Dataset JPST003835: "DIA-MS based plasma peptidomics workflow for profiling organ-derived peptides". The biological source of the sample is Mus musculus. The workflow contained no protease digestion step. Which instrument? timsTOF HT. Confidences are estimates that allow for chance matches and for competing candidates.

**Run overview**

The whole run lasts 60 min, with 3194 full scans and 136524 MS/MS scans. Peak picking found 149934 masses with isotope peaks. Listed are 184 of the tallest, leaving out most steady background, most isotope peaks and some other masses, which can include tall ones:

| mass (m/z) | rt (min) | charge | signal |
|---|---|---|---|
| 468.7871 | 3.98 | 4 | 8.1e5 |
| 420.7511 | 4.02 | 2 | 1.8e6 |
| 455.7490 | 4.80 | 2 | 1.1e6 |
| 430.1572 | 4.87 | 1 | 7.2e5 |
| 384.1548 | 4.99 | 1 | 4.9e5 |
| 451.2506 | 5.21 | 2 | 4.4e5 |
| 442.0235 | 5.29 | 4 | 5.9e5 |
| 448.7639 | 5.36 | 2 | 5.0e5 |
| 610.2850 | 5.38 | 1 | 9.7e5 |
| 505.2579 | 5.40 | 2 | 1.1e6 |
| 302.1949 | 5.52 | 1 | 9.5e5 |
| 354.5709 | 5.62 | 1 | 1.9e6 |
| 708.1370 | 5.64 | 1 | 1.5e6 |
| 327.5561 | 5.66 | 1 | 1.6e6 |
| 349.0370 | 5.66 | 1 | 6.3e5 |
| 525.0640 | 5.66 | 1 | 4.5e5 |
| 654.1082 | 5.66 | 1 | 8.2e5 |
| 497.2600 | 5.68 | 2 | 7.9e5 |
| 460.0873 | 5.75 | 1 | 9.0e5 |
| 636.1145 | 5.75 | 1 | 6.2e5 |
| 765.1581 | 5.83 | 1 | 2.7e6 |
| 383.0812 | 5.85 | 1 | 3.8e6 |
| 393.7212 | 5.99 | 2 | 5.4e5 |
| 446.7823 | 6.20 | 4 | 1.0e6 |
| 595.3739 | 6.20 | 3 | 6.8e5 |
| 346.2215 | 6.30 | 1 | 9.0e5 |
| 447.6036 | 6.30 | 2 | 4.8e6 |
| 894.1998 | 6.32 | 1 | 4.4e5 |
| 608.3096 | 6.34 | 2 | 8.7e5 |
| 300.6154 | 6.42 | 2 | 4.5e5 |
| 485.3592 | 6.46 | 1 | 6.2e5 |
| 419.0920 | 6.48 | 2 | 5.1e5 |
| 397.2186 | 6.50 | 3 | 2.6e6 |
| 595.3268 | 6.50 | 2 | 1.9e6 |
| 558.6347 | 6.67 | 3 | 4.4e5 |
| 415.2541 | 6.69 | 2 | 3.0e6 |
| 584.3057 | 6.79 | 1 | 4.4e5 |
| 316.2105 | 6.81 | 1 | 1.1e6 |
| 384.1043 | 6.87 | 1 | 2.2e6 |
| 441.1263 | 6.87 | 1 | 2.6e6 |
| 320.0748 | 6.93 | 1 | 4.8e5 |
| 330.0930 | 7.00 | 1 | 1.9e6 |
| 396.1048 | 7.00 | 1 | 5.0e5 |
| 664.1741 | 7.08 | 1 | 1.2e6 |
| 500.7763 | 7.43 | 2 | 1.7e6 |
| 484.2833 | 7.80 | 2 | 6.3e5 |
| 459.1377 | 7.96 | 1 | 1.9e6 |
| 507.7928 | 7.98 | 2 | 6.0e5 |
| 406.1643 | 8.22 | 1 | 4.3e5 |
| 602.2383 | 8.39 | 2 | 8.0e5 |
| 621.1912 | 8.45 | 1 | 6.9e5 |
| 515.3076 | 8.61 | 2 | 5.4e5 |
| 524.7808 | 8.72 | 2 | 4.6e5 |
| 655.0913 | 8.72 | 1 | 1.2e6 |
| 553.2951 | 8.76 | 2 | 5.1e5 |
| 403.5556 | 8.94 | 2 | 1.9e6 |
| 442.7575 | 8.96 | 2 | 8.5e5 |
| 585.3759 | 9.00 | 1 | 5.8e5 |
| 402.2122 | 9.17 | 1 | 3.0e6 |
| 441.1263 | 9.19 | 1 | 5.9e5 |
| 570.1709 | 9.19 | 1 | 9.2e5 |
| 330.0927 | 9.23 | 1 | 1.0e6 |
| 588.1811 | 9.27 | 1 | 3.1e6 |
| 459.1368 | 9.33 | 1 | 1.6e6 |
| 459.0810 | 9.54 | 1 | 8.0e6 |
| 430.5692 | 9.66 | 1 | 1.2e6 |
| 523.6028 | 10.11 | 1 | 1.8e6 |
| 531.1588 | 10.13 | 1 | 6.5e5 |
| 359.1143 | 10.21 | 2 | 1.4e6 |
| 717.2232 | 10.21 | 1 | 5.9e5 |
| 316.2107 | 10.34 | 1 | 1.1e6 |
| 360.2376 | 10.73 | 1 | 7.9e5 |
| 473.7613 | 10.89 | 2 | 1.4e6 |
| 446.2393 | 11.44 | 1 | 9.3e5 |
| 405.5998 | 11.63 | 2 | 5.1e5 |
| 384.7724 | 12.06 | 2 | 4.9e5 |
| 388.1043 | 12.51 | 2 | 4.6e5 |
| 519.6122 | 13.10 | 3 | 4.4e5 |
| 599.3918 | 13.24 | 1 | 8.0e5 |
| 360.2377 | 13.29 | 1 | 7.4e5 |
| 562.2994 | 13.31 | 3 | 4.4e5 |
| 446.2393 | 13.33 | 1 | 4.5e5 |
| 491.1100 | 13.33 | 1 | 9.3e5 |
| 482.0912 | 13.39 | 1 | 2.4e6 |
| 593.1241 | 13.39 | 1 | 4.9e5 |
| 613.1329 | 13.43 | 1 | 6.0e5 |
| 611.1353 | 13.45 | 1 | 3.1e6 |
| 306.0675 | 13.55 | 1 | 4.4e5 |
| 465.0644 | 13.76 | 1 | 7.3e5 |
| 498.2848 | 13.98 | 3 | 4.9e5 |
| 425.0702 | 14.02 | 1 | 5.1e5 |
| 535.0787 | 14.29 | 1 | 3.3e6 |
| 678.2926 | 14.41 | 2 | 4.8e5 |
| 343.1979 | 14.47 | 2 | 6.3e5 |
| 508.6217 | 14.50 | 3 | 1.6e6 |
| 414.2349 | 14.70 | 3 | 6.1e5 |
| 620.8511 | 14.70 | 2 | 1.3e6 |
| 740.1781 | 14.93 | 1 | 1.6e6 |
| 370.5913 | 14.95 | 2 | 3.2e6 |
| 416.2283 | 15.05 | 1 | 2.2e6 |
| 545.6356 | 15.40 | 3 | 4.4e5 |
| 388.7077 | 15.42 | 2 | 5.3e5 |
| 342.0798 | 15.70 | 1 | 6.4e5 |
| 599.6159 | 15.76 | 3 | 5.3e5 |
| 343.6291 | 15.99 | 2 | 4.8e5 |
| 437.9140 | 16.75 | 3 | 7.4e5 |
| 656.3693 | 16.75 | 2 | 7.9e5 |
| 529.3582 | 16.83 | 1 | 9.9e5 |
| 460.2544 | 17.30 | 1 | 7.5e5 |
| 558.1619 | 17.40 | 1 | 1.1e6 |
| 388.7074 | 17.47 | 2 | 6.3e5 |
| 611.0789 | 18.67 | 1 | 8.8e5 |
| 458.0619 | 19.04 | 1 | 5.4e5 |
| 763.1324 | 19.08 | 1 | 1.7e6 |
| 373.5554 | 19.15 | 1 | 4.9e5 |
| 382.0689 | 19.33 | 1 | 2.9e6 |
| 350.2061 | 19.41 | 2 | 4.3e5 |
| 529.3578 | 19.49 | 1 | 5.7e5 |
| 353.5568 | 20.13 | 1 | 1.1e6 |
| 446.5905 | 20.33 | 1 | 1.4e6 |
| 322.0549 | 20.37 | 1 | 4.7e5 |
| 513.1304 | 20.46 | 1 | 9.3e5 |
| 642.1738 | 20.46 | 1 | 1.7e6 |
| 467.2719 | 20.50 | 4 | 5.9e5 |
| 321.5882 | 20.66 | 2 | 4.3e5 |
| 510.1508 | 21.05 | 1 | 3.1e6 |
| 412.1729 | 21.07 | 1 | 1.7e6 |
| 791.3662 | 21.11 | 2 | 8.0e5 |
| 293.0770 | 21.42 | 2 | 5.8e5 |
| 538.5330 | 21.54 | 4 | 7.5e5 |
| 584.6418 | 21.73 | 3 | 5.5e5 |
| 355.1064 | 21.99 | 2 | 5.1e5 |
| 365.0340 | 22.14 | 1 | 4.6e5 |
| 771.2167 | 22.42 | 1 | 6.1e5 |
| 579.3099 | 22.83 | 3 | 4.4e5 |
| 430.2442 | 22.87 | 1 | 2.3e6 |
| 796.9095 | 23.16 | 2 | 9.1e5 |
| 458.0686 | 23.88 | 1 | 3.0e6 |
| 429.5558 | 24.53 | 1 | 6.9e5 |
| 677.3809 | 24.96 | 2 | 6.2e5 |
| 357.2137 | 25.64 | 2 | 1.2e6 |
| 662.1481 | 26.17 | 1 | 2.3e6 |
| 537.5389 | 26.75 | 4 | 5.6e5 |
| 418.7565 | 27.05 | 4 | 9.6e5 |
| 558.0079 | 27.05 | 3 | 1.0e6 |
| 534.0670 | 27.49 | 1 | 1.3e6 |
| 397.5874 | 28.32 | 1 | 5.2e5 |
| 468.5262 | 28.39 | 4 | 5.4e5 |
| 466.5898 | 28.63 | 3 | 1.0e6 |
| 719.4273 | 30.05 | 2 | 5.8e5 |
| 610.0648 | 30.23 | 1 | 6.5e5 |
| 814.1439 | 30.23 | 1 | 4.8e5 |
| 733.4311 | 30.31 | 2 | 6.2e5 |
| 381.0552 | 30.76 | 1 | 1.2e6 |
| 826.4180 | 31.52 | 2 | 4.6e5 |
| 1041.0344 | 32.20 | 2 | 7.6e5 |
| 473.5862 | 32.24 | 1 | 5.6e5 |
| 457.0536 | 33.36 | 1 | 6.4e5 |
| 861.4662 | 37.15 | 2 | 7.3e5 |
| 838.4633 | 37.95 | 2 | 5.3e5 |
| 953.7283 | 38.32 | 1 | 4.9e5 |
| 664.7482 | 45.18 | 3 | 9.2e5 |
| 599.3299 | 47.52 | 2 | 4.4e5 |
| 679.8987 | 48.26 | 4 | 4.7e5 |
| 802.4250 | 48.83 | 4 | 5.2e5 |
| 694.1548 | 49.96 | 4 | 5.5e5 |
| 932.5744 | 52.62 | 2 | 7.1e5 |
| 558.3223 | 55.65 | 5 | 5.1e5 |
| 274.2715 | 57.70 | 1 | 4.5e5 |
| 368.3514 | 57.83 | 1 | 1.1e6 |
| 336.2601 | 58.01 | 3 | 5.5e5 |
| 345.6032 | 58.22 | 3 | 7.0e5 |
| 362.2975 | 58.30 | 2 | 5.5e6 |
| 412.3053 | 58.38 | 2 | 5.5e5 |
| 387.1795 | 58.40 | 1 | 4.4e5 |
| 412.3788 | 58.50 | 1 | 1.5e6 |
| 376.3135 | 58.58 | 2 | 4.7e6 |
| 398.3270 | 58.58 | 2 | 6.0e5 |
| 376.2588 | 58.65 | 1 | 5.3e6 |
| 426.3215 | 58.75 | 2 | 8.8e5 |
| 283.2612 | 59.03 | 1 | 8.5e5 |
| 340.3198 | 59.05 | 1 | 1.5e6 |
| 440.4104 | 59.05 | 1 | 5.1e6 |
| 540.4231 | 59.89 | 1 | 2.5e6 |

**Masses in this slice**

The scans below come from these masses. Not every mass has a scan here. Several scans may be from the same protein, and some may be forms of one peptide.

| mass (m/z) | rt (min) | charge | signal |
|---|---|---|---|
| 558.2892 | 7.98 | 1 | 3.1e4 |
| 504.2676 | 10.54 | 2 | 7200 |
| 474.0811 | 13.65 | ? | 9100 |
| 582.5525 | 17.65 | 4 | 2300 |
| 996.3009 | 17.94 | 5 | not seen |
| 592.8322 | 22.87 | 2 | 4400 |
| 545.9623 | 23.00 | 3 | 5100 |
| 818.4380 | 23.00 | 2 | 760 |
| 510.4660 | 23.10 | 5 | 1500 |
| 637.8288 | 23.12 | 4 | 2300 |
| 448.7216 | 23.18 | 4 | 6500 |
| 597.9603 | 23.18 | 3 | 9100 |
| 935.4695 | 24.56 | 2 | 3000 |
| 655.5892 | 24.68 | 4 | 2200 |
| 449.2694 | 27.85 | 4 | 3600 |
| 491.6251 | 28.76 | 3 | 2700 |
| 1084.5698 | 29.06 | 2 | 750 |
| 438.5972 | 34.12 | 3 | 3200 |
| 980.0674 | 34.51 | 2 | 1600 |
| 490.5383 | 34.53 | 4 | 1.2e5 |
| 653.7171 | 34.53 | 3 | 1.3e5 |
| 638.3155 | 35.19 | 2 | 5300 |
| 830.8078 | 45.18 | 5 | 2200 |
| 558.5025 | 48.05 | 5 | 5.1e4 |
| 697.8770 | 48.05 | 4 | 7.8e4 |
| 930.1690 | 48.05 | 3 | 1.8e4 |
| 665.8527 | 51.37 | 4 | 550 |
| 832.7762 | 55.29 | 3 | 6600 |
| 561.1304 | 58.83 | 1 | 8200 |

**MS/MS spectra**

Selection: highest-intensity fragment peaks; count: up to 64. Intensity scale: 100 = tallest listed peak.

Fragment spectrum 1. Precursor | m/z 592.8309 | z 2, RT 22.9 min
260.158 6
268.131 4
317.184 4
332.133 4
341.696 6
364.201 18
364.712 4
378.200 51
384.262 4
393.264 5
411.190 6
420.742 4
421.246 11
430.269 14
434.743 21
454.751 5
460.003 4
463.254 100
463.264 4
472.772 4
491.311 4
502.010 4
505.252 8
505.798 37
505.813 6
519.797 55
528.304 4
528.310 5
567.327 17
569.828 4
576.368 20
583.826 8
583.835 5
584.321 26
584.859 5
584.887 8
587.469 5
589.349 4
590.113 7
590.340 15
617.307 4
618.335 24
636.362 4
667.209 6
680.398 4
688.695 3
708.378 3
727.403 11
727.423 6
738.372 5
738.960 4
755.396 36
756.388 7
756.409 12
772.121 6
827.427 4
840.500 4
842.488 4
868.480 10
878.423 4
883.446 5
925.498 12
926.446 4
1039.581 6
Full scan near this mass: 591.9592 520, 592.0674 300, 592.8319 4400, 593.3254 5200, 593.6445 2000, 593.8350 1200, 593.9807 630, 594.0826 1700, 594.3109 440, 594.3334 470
Suggested sequence: GRYQIHLGLQ
Posterior probability: 99%
Ions assigned:
m/z 260.158: y2
m/z 317.184: y3
m/z 378.200: b6++
m/z 430.269: y4
m/z 434.743: b7++
m/z 463.254: b8++
m/z 505.252: b4
m/z 519.797: b9++
m/z 567.327: y5
m/z 583.826: p-H2O++
m/z 584.321: p-NH3++
m/z 590.340: a5
m/z 618.335: b5
m/z 680.398: y6
m/z 727.403: a6
m/z 738.372: b6-NH3
m/z 755.396: b6
m/z 868.480: b7
m/z 925.498: b8

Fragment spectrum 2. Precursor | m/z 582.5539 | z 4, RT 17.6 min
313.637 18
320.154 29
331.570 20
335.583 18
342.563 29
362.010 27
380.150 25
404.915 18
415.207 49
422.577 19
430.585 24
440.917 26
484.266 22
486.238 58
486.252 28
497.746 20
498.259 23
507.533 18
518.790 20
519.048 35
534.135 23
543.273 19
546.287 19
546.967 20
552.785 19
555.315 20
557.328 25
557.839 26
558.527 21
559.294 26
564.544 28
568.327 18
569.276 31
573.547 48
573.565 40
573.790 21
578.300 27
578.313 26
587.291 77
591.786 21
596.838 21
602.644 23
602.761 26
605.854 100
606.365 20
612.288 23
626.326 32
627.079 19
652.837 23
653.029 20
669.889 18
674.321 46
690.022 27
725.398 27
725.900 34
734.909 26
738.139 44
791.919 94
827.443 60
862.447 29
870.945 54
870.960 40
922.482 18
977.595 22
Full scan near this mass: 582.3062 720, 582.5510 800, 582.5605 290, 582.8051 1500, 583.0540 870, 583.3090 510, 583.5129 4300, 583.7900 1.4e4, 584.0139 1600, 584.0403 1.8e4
Suggested sequence: GRNSATSADEQPHIGNYRLLK
Posterior probability: 90%
Ions assigned:
m/z 415.207: b4
m/z 486.238: b5
m/z 557.328: y9++
m/z 559.294: a6
m/z 569.276: b6-H2O
m/z 578.300: p-NH3++++
m/z 587.291: b6
m/z 605.854: y10++
m/z 669.889: y11++
m/z 674.321: b7
m/z 725.398: y12-H2O++
m/z 725.900: y12-NH3++
m/z 791.919: y13++
m/z 827.443: y14++
m/z 862.447: y15-NH3++
m/z 870.960: y15++

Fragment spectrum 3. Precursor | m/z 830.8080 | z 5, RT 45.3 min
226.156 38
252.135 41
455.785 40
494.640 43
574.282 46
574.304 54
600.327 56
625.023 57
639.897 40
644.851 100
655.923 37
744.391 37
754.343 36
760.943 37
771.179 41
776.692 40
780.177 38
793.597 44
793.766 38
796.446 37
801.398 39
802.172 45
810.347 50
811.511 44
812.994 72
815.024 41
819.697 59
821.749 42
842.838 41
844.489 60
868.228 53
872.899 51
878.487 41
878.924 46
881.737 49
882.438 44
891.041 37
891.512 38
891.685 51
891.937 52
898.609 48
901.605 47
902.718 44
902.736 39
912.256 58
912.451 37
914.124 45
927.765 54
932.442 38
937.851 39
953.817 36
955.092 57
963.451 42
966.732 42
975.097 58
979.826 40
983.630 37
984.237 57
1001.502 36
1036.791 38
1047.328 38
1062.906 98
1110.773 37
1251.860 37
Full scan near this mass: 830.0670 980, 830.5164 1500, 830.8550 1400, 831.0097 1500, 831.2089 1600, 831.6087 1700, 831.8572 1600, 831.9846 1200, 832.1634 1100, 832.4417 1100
Suggested sequence: unknown

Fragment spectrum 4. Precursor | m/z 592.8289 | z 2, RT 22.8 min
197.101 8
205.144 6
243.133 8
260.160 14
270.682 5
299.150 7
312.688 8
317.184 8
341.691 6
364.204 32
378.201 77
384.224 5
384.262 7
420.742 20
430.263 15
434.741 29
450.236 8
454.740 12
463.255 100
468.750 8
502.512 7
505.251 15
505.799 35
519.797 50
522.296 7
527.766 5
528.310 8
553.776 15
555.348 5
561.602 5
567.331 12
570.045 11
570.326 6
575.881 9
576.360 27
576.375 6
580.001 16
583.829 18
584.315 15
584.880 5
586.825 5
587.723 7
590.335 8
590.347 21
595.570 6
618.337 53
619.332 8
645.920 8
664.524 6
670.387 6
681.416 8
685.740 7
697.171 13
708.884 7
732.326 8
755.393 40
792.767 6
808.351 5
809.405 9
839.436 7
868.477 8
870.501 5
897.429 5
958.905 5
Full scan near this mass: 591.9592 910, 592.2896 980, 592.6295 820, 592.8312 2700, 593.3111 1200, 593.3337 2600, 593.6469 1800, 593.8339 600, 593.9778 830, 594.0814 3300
The same precursor as scan 1 and at about the same time. Shared peaks include that scan's b7, b7++, b8++, b9++, y2, y3, y4 and y5.
Suggested sequence: GRYQIHLGLQ
Posterior probability: 99%
Ions assigned:
m/z 197.101: b2-NH3
m/z 243.133: y2-NH3
m/z 260.160: y2
m/z 317.184: y3
m/z 378.201: b6++
m/z 430.263: y4
m/z 434.741: b7++
m/z 454.740: b8-NH3++
m/z 463.255: b8++
m/z 505.251: b4
m/z 519.797: b9++
m/z 567.331: y5
m/z 583.829: p-H2O++
m/z 584.315: p-NH3++
m/z 618.337: b5
m/z 755.393: b6
m/z 868.477: b7

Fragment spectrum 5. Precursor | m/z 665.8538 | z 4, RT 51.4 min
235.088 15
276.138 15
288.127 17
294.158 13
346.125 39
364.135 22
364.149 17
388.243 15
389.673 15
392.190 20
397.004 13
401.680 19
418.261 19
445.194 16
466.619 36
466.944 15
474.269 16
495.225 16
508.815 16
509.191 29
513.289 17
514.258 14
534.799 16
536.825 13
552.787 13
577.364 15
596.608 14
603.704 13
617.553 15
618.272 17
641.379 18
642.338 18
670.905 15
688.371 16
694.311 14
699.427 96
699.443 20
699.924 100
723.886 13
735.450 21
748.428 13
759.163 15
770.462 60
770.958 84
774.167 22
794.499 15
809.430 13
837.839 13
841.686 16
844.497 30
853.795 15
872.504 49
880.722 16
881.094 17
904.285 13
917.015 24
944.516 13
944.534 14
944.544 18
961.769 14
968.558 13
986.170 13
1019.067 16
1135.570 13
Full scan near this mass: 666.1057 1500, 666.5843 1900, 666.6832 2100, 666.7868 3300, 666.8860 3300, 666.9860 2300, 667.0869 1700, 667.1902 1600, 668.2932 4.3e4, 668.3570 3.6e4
Suggested sequence: MMTVYFGSGFAAPFFIVRHQLLK
Posterior probability: 90%
Ions assigned:
m/z 346.125: b3-H2O
m/z 364.135: b3
m/z 445.194: b4-H2O
m/z 466.619: y11+++
m/z 495.225: internal MTVY
m/z 577.364: y9++
m/z 699.427: y11++
m/z 699.924: y11++ M+1
m/z 770.462: y13++
m/z 770.958: y13++ M+1
m/z 794.499: y6
m/z 872.504: y15++
m/z 944.534: y17++

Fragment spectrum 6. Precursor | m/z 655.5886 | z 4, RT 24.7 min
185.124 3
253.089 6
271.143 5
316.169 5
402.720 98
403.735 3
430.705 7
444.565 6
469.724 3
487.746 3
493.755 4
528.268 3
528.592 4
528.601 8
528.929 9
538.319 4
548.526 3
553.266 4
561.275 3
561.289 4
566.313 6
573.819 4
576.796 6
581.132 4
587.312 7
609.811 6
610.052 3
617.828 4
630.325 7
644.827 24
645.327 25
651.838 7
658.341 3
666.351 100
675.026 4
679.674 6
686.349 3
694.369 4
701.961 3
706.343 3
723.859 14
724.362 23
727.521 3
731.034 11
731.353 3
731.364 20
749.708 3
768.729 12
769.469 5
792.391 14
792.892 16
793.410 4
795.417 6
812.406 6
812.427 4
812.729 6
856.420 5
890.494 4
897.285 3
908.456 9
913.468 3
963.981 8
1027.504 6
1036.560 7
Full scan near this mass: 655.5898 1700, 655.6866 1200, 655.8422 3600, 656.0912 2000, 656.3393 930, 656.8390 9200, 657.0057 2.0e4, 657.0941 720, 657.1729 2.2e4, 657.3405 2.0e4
Suggested sequence: ALMLHQTIQHDPLTTDLRSSADR
Posterior probability: 99%
Ions assigned:
m/z 316.169: b3
m/z 402.720: y7++
m/z 444.565: y12+++
m/z 528.268: internal PLTTD
m/z 528.601: y14+++
m/z 538.319: a5
m/z 561.275: y10++
m/z 566.313: b5
m/z 576.796: y20++++
m/z 587.312: b10++
m/z 617.828: y11++
m/z 644.827: b11++
m/z 645.327: b11++ M+1
m/z 666.351: y12++
m/z 694.369: b6
m/z 723.859: y13++
m/z 724.362: y13++ M+1
m/z 731.034: y19+++
m/z 731.364: y19+++ M+1
m/z 768.729: y20+++
m/z 792.391: y14++
m/z 792.892: y14++ M+1
m/z 795.417: b7
m/z 812.406: y21+++
m/z 856.420: y15++
m/z 890.494: b8-H2O
m/z 908.456: b16++
m/z 1027.504: y18++
m/z 1036.560: b9

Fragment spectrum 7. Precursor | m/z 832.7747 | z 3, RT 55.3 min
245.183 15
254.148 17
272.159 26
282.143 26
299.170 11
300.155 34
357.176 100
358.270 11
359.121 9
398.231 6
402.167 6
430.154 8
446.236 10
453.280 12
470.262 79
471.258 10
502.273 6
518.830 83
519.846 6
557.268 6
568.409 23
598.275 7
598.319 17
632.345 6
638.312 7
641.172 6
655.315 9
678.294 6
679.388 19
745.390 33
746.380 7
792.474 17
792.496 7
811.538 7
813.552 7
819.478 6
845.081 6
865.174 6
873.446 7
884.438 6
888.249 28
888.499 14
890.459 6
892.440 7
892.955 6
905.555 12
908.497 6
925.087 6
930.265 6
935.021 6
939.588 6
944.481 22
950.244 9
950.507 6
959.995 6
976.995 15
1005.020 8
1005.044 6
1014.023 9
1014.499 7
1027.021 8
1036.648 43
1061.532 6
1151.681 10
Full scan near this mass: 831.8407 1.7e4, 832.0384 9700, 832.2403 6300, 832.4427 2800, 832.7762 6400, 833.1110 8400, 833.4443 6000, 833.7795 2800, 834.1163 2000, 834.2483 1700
Suggested sequence: [Acetyl]-ASVGLQFQASAGDADPQSRPLLLL
Posterior probability: 99%
Ions assigned:
m/z 245.183: y2
m/z 272.159: a3
m/z 282.143: b3-H2O
m/z 299.170: internal GLQ
m/z 300.155: b3
m/z 357.176: b4
m/z 358.270: y3
m/z 359.121: internal GDAD
m/z 470.262: b5
m/z 518.830: y9++
m/z 568.409: y5
m/z 598.319: b6
m/z 679.388: internal PQSRPL
m/z 745.390: b7
m/z 811.538: y7
m/z 873.446: b8
m/z 939.588: y8
m/z 944.481: b9
m/z 1005.020: y19-H2O++
m/z 1014.023: y19++
m/z 1014.499: b10-NH3
m/z 1036.648: y9
m/z 1151.681: y10

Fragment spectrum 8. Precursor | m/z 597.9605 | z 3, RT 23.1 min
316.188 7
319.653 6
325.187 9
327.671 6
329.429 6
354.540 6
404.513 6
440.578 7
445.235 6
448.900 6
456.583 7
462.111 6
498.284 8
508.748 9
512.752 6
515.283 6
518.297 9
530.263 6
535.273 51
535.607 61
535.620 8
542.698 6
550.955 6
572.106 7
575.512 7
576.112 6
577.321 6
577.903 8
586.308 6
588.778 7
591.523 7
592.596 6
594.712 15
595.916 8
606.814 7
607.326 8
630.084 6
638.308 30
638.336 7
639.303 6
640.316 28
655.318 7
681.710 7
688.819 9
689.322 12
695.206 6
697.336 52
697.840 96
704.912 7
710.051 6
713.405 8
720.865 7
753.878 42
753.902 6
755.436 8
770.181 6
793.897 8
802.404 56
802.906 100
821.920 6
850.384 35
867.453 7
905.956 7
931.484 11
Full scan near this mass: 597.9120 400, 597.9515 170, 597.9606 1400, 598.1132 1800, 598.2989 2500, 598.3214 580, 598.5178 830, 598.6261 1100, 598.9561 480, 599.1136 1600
Suggested sequence: GMPINGPFKPDHYRY
Posterior probability: 90%
Ions assigned:
m/z 319.653: y4++
m/z 325.187: internal PIN
m/z 535.273: y13+++
m/z 535.607: y13+++ M+1
m/z 638.308: y4
m/z 640.316: y10++
m/z 688.819: y11-NH3++
m/z 689.322: y11-NH3++ M+1
m/z 697.336: y11++
m/z 753.878: y12++
m/z 793.897: y13-NH3++
m/z 802.404: y13++
m/z 802.906: y13++ M+1
m/z 850.384: y6

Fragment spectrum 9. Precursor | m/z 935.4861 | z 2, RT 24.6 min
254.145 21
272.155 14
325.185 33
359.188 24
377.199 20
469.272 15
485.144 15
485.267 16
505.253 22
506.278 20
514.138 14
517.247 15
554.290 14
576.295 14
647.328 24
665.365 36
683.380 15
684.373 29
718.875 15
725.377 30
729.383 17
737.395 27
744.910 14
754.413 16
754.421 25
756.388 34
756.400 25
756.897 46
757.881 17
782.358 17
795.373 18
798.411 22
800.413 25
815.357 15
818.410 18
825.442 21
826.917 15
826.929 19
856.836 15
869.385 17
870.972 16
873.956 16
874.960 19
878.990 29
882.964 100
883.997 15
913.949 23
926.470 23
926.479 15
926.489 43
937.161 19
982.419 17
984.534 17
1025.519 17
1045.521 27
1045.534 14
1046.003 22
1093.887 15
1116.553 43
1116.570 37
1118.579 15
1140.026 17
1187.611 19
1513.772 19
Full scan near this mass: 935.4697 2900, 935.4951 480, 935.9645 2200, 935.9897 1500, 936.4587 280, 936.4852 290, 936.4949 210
Suggested sequence: GTLSPNLAAPERSAQTGLS
Posterior probability: 90%
Ions assigned:
m/z 254.145: b3-H2O
m/z 325.185: internal PNL
m/z 359.188: b4
m/z 377.199: y4
m/z 505.253: y5
m/z 576.295: y6
m/z 665.365: b7-H2O
m/z 683.380: b7
m/z 737.395: b8-NH3
m/z 754.413: b8
m/z 756.400: y15++
m/z 825.442: b9
m/z 873.956: b18-H2O++
m/z 882.964: b18++
m/z 926.479: p-H2O++
m/z 1045.534: y10
m/z 1116.570: y11
m/z 1187.611: y12

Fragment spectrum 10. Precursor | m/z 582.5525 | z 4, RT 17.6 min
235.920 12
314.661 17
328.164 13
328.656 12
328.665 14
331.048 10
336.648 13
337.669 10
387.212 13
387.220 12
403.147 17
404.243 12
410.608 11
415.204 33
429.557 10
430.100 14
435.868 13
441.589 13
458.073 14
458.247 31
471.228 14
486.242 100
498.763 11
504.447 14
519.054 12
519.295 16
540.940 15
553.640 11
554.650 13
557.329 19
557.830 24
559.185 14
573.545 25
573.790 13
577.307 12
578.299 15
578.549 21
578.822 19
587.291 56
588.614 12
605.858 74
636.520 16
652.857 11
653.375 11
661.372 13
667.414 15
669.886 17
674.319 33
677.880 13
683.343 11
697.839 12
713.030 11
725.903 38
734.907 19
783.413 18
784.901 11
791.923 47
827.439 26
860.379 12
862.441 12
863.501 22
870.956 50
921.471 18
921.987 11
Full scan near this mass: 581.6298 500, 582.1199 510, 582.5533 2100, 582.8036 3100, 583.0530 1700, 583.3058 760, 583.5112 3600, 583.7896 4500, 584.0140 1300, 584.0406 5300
The same precursor as scan 2 and at about the same time. The peaks in common include scan 2's b6, b7, y9++, y10++, y11++, y13++, y14++ and y15++.
Suggested sequence: GRNSATSADEQPHIGNYRLLK
Posterior probability: 99%
Ions assigned:
m/z 328.656: b7-H2O++
m/z 337.669: b7++
m/z 387.212: a4
m/z 403.147: internal SADE
m/z 404.243: y10+++
m/z 415.204: b4
m/z 458.247: a5
m/z 486.242: b5
m/z 557.329: y9++
m/z 557.830: y9++ M+1
m/z 578.299: p-NH3++++
m/z 578.549: p-NH3++++ M+1
m/z 587.291: b6
m/z 605.858: y10++
m/z 661.372: y11-NH3++
m/z 669.886: y11++
m/z 674.319: b7
m/z 725.903: y12-NH3++
m/z 783.413: y13-NH3++
m/z 791.923: y13++
m/z 827.439: y14++
m/z 860.379: b9
m/z 862.441: y15-NH3++
m/z 863.501: y7
m/z 870.956: y15++
m/z 921.471: y16++

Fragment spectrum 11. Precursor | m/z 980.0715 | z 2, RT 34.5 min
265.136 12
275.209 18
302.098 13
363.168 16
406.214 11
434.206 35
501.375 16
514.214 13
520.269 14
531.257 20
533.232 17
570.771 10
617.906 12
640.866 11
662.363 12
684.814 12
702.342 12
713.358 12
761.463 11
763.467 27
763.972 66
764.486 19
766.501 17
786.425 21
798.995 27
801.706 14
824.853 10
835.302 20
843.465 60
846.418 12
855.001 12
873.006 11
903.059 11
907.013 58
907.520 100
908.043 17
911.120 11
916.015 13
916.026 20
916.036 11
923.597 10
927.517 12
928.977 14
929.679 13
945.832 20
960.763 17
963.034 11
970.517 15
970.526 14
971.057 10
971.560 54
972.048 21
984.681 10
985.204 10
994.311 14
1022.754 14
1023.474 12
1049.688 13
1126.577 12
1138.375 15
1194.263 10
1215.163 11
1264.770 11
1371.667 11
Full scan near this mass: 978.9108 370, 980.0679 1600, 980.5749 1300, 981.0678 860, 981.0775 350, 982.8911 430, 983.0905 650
Suggested sequence: SGFAAPFFIVRHQLLKK
Posterior probability: 99%
Ions assigned:
m/z 275.209: y2
m/z 363.168: b4
m/z 434.206: b5
m/z 501.375: y4
m/z 531.257: b6
m/z 763.467: y12++
m/z 766.501: y6
m/z 786.425: b14++
m/z 798.995: y13++
m/z 907.013: b16++
m/z 907.520: b16++ M+1
m/z 908.043: y15++
m/z 971.057: p-H2O++
m/z 971.560: p-NH3++
m/z 1264.770: y10-NH3

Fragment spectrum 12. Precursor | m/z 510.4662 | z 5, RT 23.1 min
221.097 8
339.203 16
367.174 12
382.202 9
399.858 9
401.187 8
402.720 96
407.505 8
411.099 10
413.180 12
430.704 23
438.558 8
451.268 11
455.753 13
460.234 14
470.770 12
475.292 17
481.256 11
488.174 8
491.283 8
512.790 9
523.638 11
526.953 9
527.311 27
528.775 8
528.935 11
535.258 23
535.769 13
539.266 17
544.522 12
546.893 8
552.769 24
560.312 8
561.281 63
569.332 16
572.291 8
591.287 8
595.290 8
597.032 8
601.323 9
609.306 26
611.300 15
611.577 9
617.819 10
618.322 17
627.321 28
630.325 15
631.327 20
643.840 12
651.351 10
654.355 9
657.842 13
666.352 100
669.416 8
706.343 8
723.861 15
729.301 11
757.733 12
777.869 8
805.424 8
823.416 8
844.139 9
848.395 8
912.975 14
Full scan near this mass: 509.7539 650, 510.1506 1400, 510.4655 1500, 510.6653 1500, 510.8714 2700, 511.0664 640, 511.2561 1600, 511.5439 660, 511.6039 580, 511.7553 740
Against scan 6, this peptide measures about 71.03 Da lighter. Recurring here: scan 6's y7++, y10++, y11++, y12++ and y13++. Moved by the same mass, divided by the ion's charge: scan 6's b11++ to 609.306 (b10++ here).
Suggested sequence: LMLHQTIQHDPLTTDLRSSADR
Posterior probability: 90%
Ions assigned:
m/z 367.174: internal HQT
m/z 402.720: y7++
m/z 460.234: y8++
m/z 552.769: y10-NH3++
m/z 561.281: y10++
m/z 609.306: b10++
m/z 617.819: y11++
m/z 657.842: b11++
m/z 666.352: y12++
m/z 723.861: y13++
m/z 912.975: y16++

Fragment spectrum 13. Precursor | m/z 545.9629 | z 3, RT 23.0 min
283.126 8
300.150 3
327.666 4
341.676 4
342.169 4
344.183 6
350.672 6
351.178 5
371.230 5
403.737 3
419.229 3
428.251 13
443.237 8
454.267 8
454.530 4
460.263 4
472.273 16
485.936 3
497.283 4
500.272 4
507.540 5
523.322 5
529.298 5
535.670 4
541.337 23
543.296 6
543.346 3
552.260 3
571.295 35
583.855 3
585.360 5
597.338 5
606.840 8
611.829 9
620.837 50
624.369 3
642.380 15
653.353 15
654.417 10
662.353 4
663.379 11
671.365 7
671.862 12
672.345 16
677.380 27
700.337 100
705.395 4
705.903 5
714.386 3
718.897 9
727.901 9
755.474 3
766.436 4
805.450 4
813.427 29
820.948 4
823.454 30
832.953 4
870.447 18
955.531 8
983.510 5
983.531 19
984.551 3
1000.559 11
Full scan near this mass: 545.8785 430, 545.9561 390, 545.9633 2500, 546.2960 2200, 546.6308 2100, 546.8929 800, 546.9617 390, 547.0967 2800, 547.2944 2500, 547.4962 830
Suggested sequence: ATRGGQELGLKEITY
Posterior probability: 99%
Ions assigned:
m/z 283.126: y2
m/z 344.183: internal EIT
m/z 350.672: b7++
m/z 371.230: internal LKE
m/z 428.251: internal GLKE
m/z 443.237: b5
m/z 460.263: y8-NH3++
m/z 571.295: b6
m/z 611.829: b12-H2O++
m/z 620.837: b12++
m/z 653.353: y5
m/z 672.345: a7
m/z 677.380: b13++
m/z 700.337: b7
m/z 718.897: b14-H2O++
m/z 727.901: b14++
m/z 766.436: y6
m/z 805.450: y7-H2O
m/z 813.427: b8
m/z 823.454: y7
m/z 870.447: b9
m/z 955.531: a10
m/z 983.531: b10

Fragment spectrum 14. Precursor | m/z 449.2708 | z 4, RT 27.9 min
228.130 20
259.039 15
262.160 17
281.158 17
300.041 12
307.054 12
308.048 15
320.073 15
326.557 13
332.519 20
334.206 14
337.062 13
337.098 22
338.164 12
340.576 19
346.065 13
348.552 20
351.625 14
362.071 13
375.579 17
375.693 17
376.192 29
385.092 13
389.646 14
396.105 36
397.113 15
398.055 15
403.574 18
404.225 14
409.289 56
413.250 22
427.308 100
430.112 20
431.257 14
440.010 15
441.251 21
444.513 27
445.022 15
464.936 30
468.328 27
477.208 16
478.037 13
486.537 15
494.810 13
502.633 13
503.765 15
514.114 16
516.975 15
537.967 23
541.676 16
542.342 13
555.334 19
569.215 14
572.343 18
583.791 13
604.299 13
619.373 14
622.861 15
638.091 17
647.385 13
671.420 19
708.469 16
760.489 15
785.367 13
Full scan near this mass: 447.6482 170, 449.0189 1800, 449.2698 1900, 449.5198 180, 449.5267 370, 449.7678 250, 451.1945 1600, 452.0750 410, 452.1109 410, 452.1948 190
Suggested sequence: no reliable match

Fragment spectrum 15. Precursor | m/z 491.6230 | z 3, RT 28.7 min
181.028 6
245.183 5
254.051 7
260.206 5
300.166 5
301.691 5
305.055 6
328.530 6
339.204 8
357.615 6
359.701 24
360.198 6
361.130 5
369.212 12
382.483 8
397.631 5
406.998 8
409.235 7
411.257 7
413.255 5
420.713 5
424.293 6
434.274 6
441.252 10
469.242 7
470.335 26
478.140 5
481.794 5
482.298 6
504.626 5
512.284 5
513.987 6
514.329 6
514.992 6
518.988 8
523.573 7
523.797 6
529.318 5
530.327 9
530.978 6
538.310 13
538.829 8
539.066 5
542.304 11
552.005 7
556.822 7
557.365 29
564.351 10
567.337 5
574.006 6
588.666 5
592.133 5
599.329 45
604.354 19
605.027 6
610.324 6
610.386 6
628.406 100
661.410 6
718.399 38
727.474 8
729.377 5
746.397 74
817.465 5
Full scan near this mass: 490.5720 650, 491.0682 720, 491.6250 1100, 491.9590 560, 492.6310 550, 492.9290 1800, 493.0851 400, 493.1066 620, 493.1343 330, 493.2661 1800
Suggested sequence: GGIRGTGFVASPLLK
Posterior probability: 99%
Ions assigned:
m/z 300.166: b7++
m/z 369.212: internal ASPL
m/z 441.252: b5
m/z 470.335: y4
m/z 542.304: b6
m/z 557.365: y5
m/z 599.329: b7
m/z 610.386: y6-H2O
m/z 628.406: y6
m/z 718.399: a8
m/z 727.474: y7
m/z 729.377: b8-NH3
m/z 746.397: b8

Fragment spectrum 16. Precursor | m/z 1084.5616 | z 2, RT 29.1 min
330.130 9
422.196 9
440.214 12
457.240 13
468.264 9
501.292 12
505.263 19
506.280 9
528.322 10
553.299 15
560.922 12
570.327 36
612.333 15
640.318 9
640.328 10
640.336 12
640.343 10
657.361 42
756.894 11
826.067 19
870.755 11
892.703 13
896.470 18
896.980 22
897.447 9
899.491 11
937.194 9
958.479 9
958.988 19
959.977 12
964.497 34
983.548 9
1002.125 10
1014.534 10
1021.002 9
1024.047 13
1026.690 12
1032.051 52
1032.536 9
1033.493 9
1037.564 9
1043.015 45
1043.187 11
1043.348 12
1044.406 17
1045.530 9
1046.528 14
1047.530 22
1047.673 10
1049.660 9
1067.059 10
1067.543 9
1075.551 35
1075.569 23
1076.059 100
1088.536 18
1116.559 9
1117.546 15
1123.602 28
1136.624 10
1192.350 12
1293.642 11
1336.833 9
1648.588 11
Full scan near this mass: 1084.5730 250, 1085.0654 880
Compared with scan 9, this peptide measures about 298.15 Da heavier. Shared peaks include scan 9's y5, y10 and y11. Shifted by that mass, divided by the ion's charge: scan 9's b9 to 1123.602 (b12 here), b18++ to 1032.051 (b21++ here).
Suggested sequence: QLGGTLSPNLAAPERSAQTGLS
Posterior probability: 90%
Ions assigned:
m/z 440.214: b5-NH3
m/z 457.240: b5
m/z 505.263: y5
m/z 553.299: b6-NH3
m/z 570.327: b6
m/z 640.328: b7-NH3
m/z 657.361: b7
m/z 896.470: b18++
m/z 896.980: b18++ M+1
m/z 964.497: b10-NH3
m/z 1032.051: b21++
m/z 1045.530: y10
m/z 1075.569: p-H2O++
m/z 1076.059: p-NH3++
m/z 1116.559: y11
m/z 1123.602: b12

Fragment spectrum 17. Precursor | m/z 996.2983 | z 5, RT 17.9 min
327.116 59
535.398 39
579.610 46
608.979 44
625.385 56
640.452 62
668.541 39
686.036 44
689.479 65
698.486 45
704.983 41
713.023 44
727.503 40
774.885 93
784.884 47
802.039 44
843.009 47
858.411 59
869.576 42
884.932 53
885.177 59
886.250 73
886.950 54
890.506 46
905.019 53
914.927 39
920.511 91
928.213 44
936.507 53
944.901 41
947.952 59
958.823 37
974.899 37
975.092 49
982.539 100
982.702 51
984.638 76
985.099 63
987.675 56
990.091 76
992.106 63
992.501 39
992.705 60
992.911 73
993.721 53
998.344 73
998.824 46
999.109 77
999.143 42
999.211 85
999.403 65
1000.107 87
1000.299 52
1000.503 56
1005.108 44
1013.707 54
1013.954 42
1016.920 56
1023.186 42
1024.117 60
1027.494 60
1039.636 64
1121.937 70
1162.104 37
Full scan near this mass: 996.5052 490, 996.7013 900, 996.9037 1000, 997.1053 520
Suggested sequence: no confident match

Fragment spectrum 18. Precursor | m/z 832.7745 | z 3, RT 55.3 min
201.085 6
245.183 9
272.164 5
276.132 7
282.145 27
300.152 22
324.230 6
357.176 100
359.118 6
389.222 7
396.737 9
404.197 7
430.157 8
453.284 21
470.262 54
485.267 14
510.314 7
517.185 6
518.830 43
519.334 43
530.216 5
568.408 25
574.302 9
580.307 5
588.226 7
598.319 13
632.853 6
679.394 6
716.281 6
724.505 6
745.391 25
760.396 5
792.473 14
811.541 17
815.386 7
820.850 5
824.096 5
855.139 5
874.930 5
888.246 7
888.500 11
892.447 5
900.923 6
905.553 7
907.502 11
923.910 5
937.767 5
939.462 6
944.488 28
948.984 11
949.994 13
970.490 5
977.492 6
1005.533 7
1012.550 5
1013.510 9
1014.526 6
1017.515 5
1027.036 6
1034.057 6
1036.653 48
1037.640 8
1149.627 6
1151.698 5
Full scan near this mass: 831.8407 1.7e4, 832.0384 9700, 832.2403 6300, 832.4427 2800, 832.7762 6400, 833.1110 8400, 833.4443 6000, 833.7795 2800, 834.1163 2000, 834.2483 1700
The same precursor as scan 7 and at about the same time. Shared peaks include scan 7's b7, b9, y2, y5, y7, y9, y9++ and y10.
Suggested sequence: [Acetyl]-ASVGLQFQASAGDADPQSRPLLLL
Posterior probability: 99%
Ions assigned:
m/z 201.085: b2
m/z 245.183: y2
m/z 272.164: a3
m/z 276.132: internal QF
m/z 282.145: b3-H2O
m/z 300.152: b3
m/z 324.230: internal PLL
m/z 357.176: b4
m/z 359.118: internal GDAD
m/z 389.222: internal LQF
m/z 470.262: b5
m/z 510.314: y9-NH3++
m/z 518.830: y9++
m/z 519.334: y9++ M+1
m/z 568.408: y5
m/z 580.307: b6-H2O
m/z 598.319: b6
m/z 724.505: y6
m/z 745.391: b7
m/z 811.541: y7
m/z 944.488: b9
m/z 949.994: y18++
m/z 1005.533: y19-NH3++
m/z 1013.510: b10-H2O
m/z 1036.653: y9
m/z 1151.698: y10

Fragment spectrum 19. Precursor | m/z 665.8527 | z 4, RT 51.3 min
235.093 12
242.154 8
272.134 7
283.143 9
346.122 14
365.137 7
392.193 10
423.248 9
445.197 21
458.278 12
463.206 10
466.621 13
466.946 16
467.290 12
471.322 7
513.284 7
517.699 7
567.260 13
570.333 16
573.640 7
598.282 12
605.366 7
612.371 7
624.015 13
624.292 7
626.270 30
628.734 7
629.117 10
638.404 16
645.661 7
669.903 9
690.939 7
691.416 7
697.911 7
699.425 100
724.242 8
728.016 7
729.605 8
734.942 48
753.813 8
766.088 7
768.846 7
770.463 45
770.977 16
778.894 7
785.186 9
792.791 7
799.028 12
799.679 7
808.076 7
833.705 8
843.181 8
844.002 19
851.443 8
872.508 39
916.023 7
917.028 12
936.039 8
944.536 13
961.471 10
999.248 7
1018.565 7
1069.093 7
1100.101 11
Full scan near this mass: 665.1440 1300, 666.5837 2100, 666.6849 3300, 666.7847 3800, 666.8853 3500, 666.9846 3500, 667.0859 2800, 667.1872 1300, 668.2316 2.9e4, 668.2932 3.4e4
Same precursor as scan 5 and at about the same time. Recurring here: that scan's y11++, y11+++, y13++, y15++ and y17++.
Suggested sequence: MMTVYFGSGFAAPFFIVRHQLLK
Posterior probability: 90%
Ions assigned:
m/z 235.093: a2
m/z 346.122: b3-H2O
m/z 445.197: b4-H2O
m/z 463.206: b4
m/z 466.621: y11+++
m/z 626.270: b5
m/z 638.404: y5
m/z 699.425: y11++
m/z 734.942: y12++
m/z 770.463: y13++
m/z 844.002: y14++
m/z 872.508: y15++
m/z 916.023: y16++
m/z 944.536: y17++

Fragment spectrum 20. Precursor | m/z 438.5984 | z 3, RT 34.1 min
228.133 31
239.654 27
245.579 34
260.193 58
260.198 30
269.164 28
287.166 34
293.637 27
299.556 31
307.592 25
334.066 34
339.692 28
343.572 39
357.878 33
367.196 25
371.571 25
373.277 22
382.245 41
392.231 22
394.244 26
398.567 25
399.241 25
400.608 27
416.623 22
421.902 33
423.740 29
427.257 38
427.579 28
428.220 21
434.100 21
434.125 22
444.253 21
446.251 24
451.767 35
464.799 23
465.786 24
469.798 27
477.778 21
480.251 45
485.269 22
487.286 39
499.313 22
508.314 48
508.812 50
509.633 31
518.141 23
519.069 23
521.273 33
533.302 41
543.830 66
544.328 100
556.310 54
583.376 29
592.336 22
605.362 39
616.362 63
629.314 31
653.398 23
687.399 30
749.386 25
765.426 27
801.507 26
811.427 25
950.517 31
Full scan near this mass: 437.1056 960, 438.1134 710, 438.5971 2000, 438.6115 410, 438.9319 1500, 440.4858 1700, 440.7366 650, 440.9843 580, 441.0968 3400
Suggested sequence: NIASKIANELKL
Posterior probability: 99%
Ions assigned:
m/z 228.133: b2
m/z 260.198: y2
m/z 373.277: y3
m/z 392.231: y7-NH3++
m/z 464.799: y8++
m/z 499.313: y9-H2O++
m/z 508.314: y9++
m/z 508.812: y9++ M+1
m/z 543.830: y10++
m/z 616.362: y5
m/z 687.399: y6

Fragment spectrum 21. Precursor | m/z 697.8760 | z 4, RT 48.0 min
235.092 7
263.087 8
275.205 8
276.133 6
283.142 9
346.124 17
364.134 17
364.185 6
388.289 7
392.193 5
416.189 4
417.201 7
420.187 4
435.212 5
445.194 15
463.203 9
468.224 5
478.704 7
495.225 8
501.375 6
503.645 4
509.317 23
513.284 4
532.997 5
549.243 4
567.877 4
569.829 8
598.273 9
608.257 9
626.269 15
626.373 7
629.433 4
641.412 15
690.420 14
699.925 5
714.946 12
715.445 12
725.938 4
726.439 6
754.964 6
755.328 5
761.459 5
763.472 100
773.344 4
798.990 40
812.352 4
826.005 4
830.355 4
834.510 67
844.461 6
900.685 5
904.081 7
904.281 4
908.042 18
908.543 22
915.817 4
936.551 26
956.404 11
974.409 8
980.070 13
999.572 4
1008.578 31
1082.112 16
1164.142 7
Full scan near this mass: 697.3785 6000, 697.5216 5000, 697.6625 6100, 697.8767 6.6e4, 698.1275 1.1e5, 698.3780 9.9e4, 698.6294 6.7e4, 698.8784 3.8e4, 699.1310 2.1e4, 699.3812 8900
Relative to scan 5, this peptide measures about 128.09 Da heavier. The peaks in common include scan 5's b3. Shifted by that mass, divided by the ion's charge: scan 5's y9++ to 641.412 (y10++ here), y11++ to 763.472 (y12++ here), y11+++ to 509.317 (y12+++ here), y13++ to 834.510 (y14++ here), y15++ to 936.551 (y16++ here).
Suggested sequence: MMTVYFGSGFAAPFFIVRHQLLKK
Posterior probability: 99%
Ions assigned:
m/z 235.092: a2
m/z 263.087: b2
m/z 275.205: y2
m/z 276.133: internal GFA
m/z 346.124: b3-H2O
m/z 364.134: b3
m/z 364.185: internal TVY
m/z 388.289: y3
m/z 392.193: internal PFF
m/z 435.212: a4
m/z 445.194: b4-H2O
m/z 463.203: b4
m/z 495.225: internal MTVY
m/z 501.375: y4
m/z 509.317: y12+++
m/z 532.997: y13+++
m/z 567.877: y9++
m/z 598.273: a5
m/z 608.257: b5-H2O
m/z 626.269: b5
m/z 629.433: y5
m/z 641.412: y10++
m/z 714.946: y11++
m/z 715.445: y11++ M+1
m/z 754.964: y12-NH3++
m/z 755.328: b6-H2O
m/z 763.472: y12++
m/z 773.344: b6
m/z 798.990: y13++
m/z 812.352: b7-H2O
m/z 826.005: y14-NH3++
m/z 830.355: b7
m/z 834.510: y14++
m/z 908.042: y15++
m/z 908.543: y15++ M+1
m/z 936.551: y16++
m/z 956.404: b9-H2O
m/z 974.409: b9
m/z 980.070: y17++
m/z 999.572: y18-H2O++
m/z 1008.578: y18++
m/z 1082.112: y19++

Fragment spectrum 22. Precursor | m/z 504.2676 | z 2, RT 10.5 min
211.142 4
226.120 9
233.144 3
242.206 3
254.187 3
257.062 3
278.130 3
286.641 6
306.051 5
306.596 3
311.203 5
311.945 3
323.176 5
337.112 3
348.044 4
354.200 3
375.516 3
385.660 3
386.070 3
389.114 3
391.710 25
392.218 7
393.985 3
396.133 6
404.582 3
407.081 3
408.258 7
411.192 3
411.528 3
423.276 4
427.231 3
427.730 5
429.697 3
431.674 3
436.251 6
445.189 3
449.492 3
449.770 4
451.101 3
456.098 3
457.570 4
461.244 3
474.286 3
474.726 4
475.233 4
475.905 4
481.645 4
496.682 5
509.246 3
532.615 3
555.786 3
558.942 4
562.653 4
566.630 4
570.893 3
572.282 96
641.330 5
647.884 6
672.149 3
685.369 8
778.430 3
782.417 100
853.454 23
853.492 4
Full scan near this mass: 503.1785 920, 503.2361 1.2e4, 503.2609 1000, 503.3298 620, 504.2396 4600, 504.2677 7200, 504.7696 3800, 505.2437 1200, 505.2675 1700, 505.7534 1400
Suggested sequence: GPAPLPQDRG
Posterior probability: 99%
Ions assigned:
m/z 226.120: b3
m/z 278.130: y5-NH3++
m/z 286.641: y5++
m/z 323.176: b4
m/z 391.710: y7++
m/z 427.231: y8++
m/z 436.251: b5
m/z 475.233: y4
m/z 572.282: y5
m/z 685.369: y6
m/z 782.417: y7
m/z 853.454: y8

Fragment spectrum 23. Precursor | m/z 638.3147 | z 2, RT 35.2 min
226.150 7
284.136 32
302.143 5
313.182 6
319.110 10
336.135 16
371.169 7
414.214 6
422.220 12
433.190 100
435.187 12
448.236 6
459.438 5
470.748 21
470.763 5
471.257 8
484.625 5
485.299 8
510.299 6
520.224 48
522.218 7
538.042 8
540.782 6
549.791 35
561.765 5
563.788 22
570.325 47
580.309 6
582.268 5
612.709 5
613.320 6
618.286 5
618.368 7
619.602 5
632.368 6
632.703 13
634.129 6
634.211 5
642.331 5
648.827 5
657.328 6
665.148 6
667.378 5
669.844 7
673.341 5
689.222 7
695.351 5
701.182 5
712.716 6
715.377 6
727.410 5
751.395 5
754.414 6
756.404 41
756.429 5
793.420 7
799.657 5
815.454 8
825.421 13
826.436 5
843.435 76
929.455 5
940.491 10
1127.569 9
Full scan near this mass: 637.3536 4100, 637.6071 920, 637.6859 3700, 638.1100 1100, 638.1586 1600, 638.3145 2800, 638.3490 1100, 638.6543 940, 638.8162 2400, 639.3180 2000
Suggested sequence: PKSTGVWSPWM
Posterior probability: 99%
Ions assigned:
m/z 336.135: y2
m/z 371.169: internal WSP
m/z 422.220: b8++
m/z 433.190: y3
m/z 470.748: b9++
m/z 471.257: b5
m/z 520.224: y4
m/z 563.788: b10++
m/z 570.325: b6
m/z 756.404: b7
m/z 825.421: b8-H2O
m/z 843.435: b8
m/z 940.491: b9

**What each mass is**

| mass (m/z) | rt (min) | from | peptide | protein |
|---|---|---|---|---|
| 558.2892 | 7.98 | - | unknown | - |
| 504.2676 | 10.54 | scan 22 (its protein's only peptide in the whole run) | GPAPLPQDRG | Sorl1 (rests on one peptide) |
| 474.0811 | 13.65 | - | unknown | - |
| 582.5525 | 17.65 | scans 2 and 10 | GRNSATSADEQPHIGNYRLLK | Mark2 |
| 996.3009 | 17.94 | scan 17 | unknown | - |
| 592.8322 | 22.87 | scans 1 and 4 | GRYQIHLGLQ | Arsb |
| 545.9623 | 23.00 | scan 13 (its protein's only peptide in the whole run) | ATRGGQELGLKEITY | Lcmt1 (rests on one peptide) |
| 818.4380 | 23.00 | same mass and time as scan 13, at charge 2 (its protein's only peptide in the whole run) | ATRGGQELGLKEITY | Lcmt1 (rests on one peptide) |
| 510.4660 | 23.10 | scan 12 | LMLHQTIQHDPLTTDLRSSADR | Cxxc1 |
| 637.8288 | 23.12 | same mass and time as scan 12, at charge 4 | LMLHQTIQHDPLTTDLRSSADR | Cxxc1 |
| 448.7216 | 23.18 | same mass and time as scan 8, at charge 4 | GMPINGPFKPDHYRY | Ahcy |
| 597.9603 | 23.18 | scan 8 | GMPINGPFKPDHYRY | Ahcy |
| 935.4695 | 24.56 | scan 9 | GTLSPNLAAPERSAQTGLS | Arhgef1 |
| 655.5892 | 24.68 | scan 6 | ALMLHQTIQHDPLTTDLRSSADR | Cxxc1 |
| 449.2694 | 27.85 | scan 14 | unknown | - |
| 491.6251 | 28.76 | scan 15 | GGIRGTGFVASPLLK | Arsb |
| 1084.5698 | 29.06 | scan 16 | QLGGTLSPNLAAPERSAQTGLS | Arhgef1 |
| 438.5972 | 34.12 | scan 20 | NIASKIANELKL | Mark2 (or a close relative) |
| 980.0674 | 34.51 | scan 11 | SGFAAPFFIVRHQLLKK | Cox7c |
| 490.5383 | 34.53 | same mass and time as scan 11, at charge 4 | SGFAAPFFIVRHQLLKK | Cox7c |
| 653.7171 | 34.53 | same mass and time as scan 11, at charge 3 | SGFAAPFFIVRHQLLKK | Cox7c |
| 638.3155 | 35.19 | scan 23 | PKSTGVWSPWM | Arsb |
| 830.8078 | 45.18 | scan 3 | unknown | - |
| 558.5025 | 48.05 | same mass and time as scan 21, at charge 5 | MMTVYFGSGFAAPFFIVRHQLLKK | Cox7c |
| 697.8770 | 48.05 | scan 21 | MMTVYFGSGFAAPFFIVRHQLLKK | Cox7c |
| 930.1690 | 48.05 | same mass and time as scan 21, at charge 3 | MMTVYFGSGFAAPFFIVRHQLLKK | Cox7c |
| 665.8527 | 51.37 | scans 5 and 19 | MMTVYFGSGFAAPFFIVRHQLLK | Cox7c |
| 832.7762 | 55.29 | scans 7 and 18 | [Acetyl]-ASVGLQFQASAGDADPQSRPLLLL | Npepl1 |
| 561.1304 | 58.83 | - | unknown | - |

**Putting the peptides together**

- Scans 1, 4, 15 and 23: 3 peptides of Arylsulfatase B (Arsb, P50429). These scans cover residues 102-111, 325-339 and 524-534 of its 534 residues.
- Scans 2, 10 and 20: 2 peptides of Serine/threonine-protein kinase MARK2 (Mark2, Q05512). These scans cover residues 37-57 and 765-776 of its 776 residues. 1 of the peptides could also come from a close relative.
- Scans 5, 11, 19 and 21: 3 peptides of Cytochrome c oxidase subunit 7C, mitochondrial (Cox7c, P17665). These scans cover residues 40-63 of its 63 residues.
- Scans 6 and 12: 2 peptides of CXXC-type zinc finger protein 1 (Cxxc1, Q9CWW7). These scans cover residues 638-660 of its 660 residues.
- Scans 9 and 16: 2 peptides of Rho guanine nucleotide exchange factor 1 (Arhgef1, Q61210). These scans cover residues 899-920 of its 920 residues.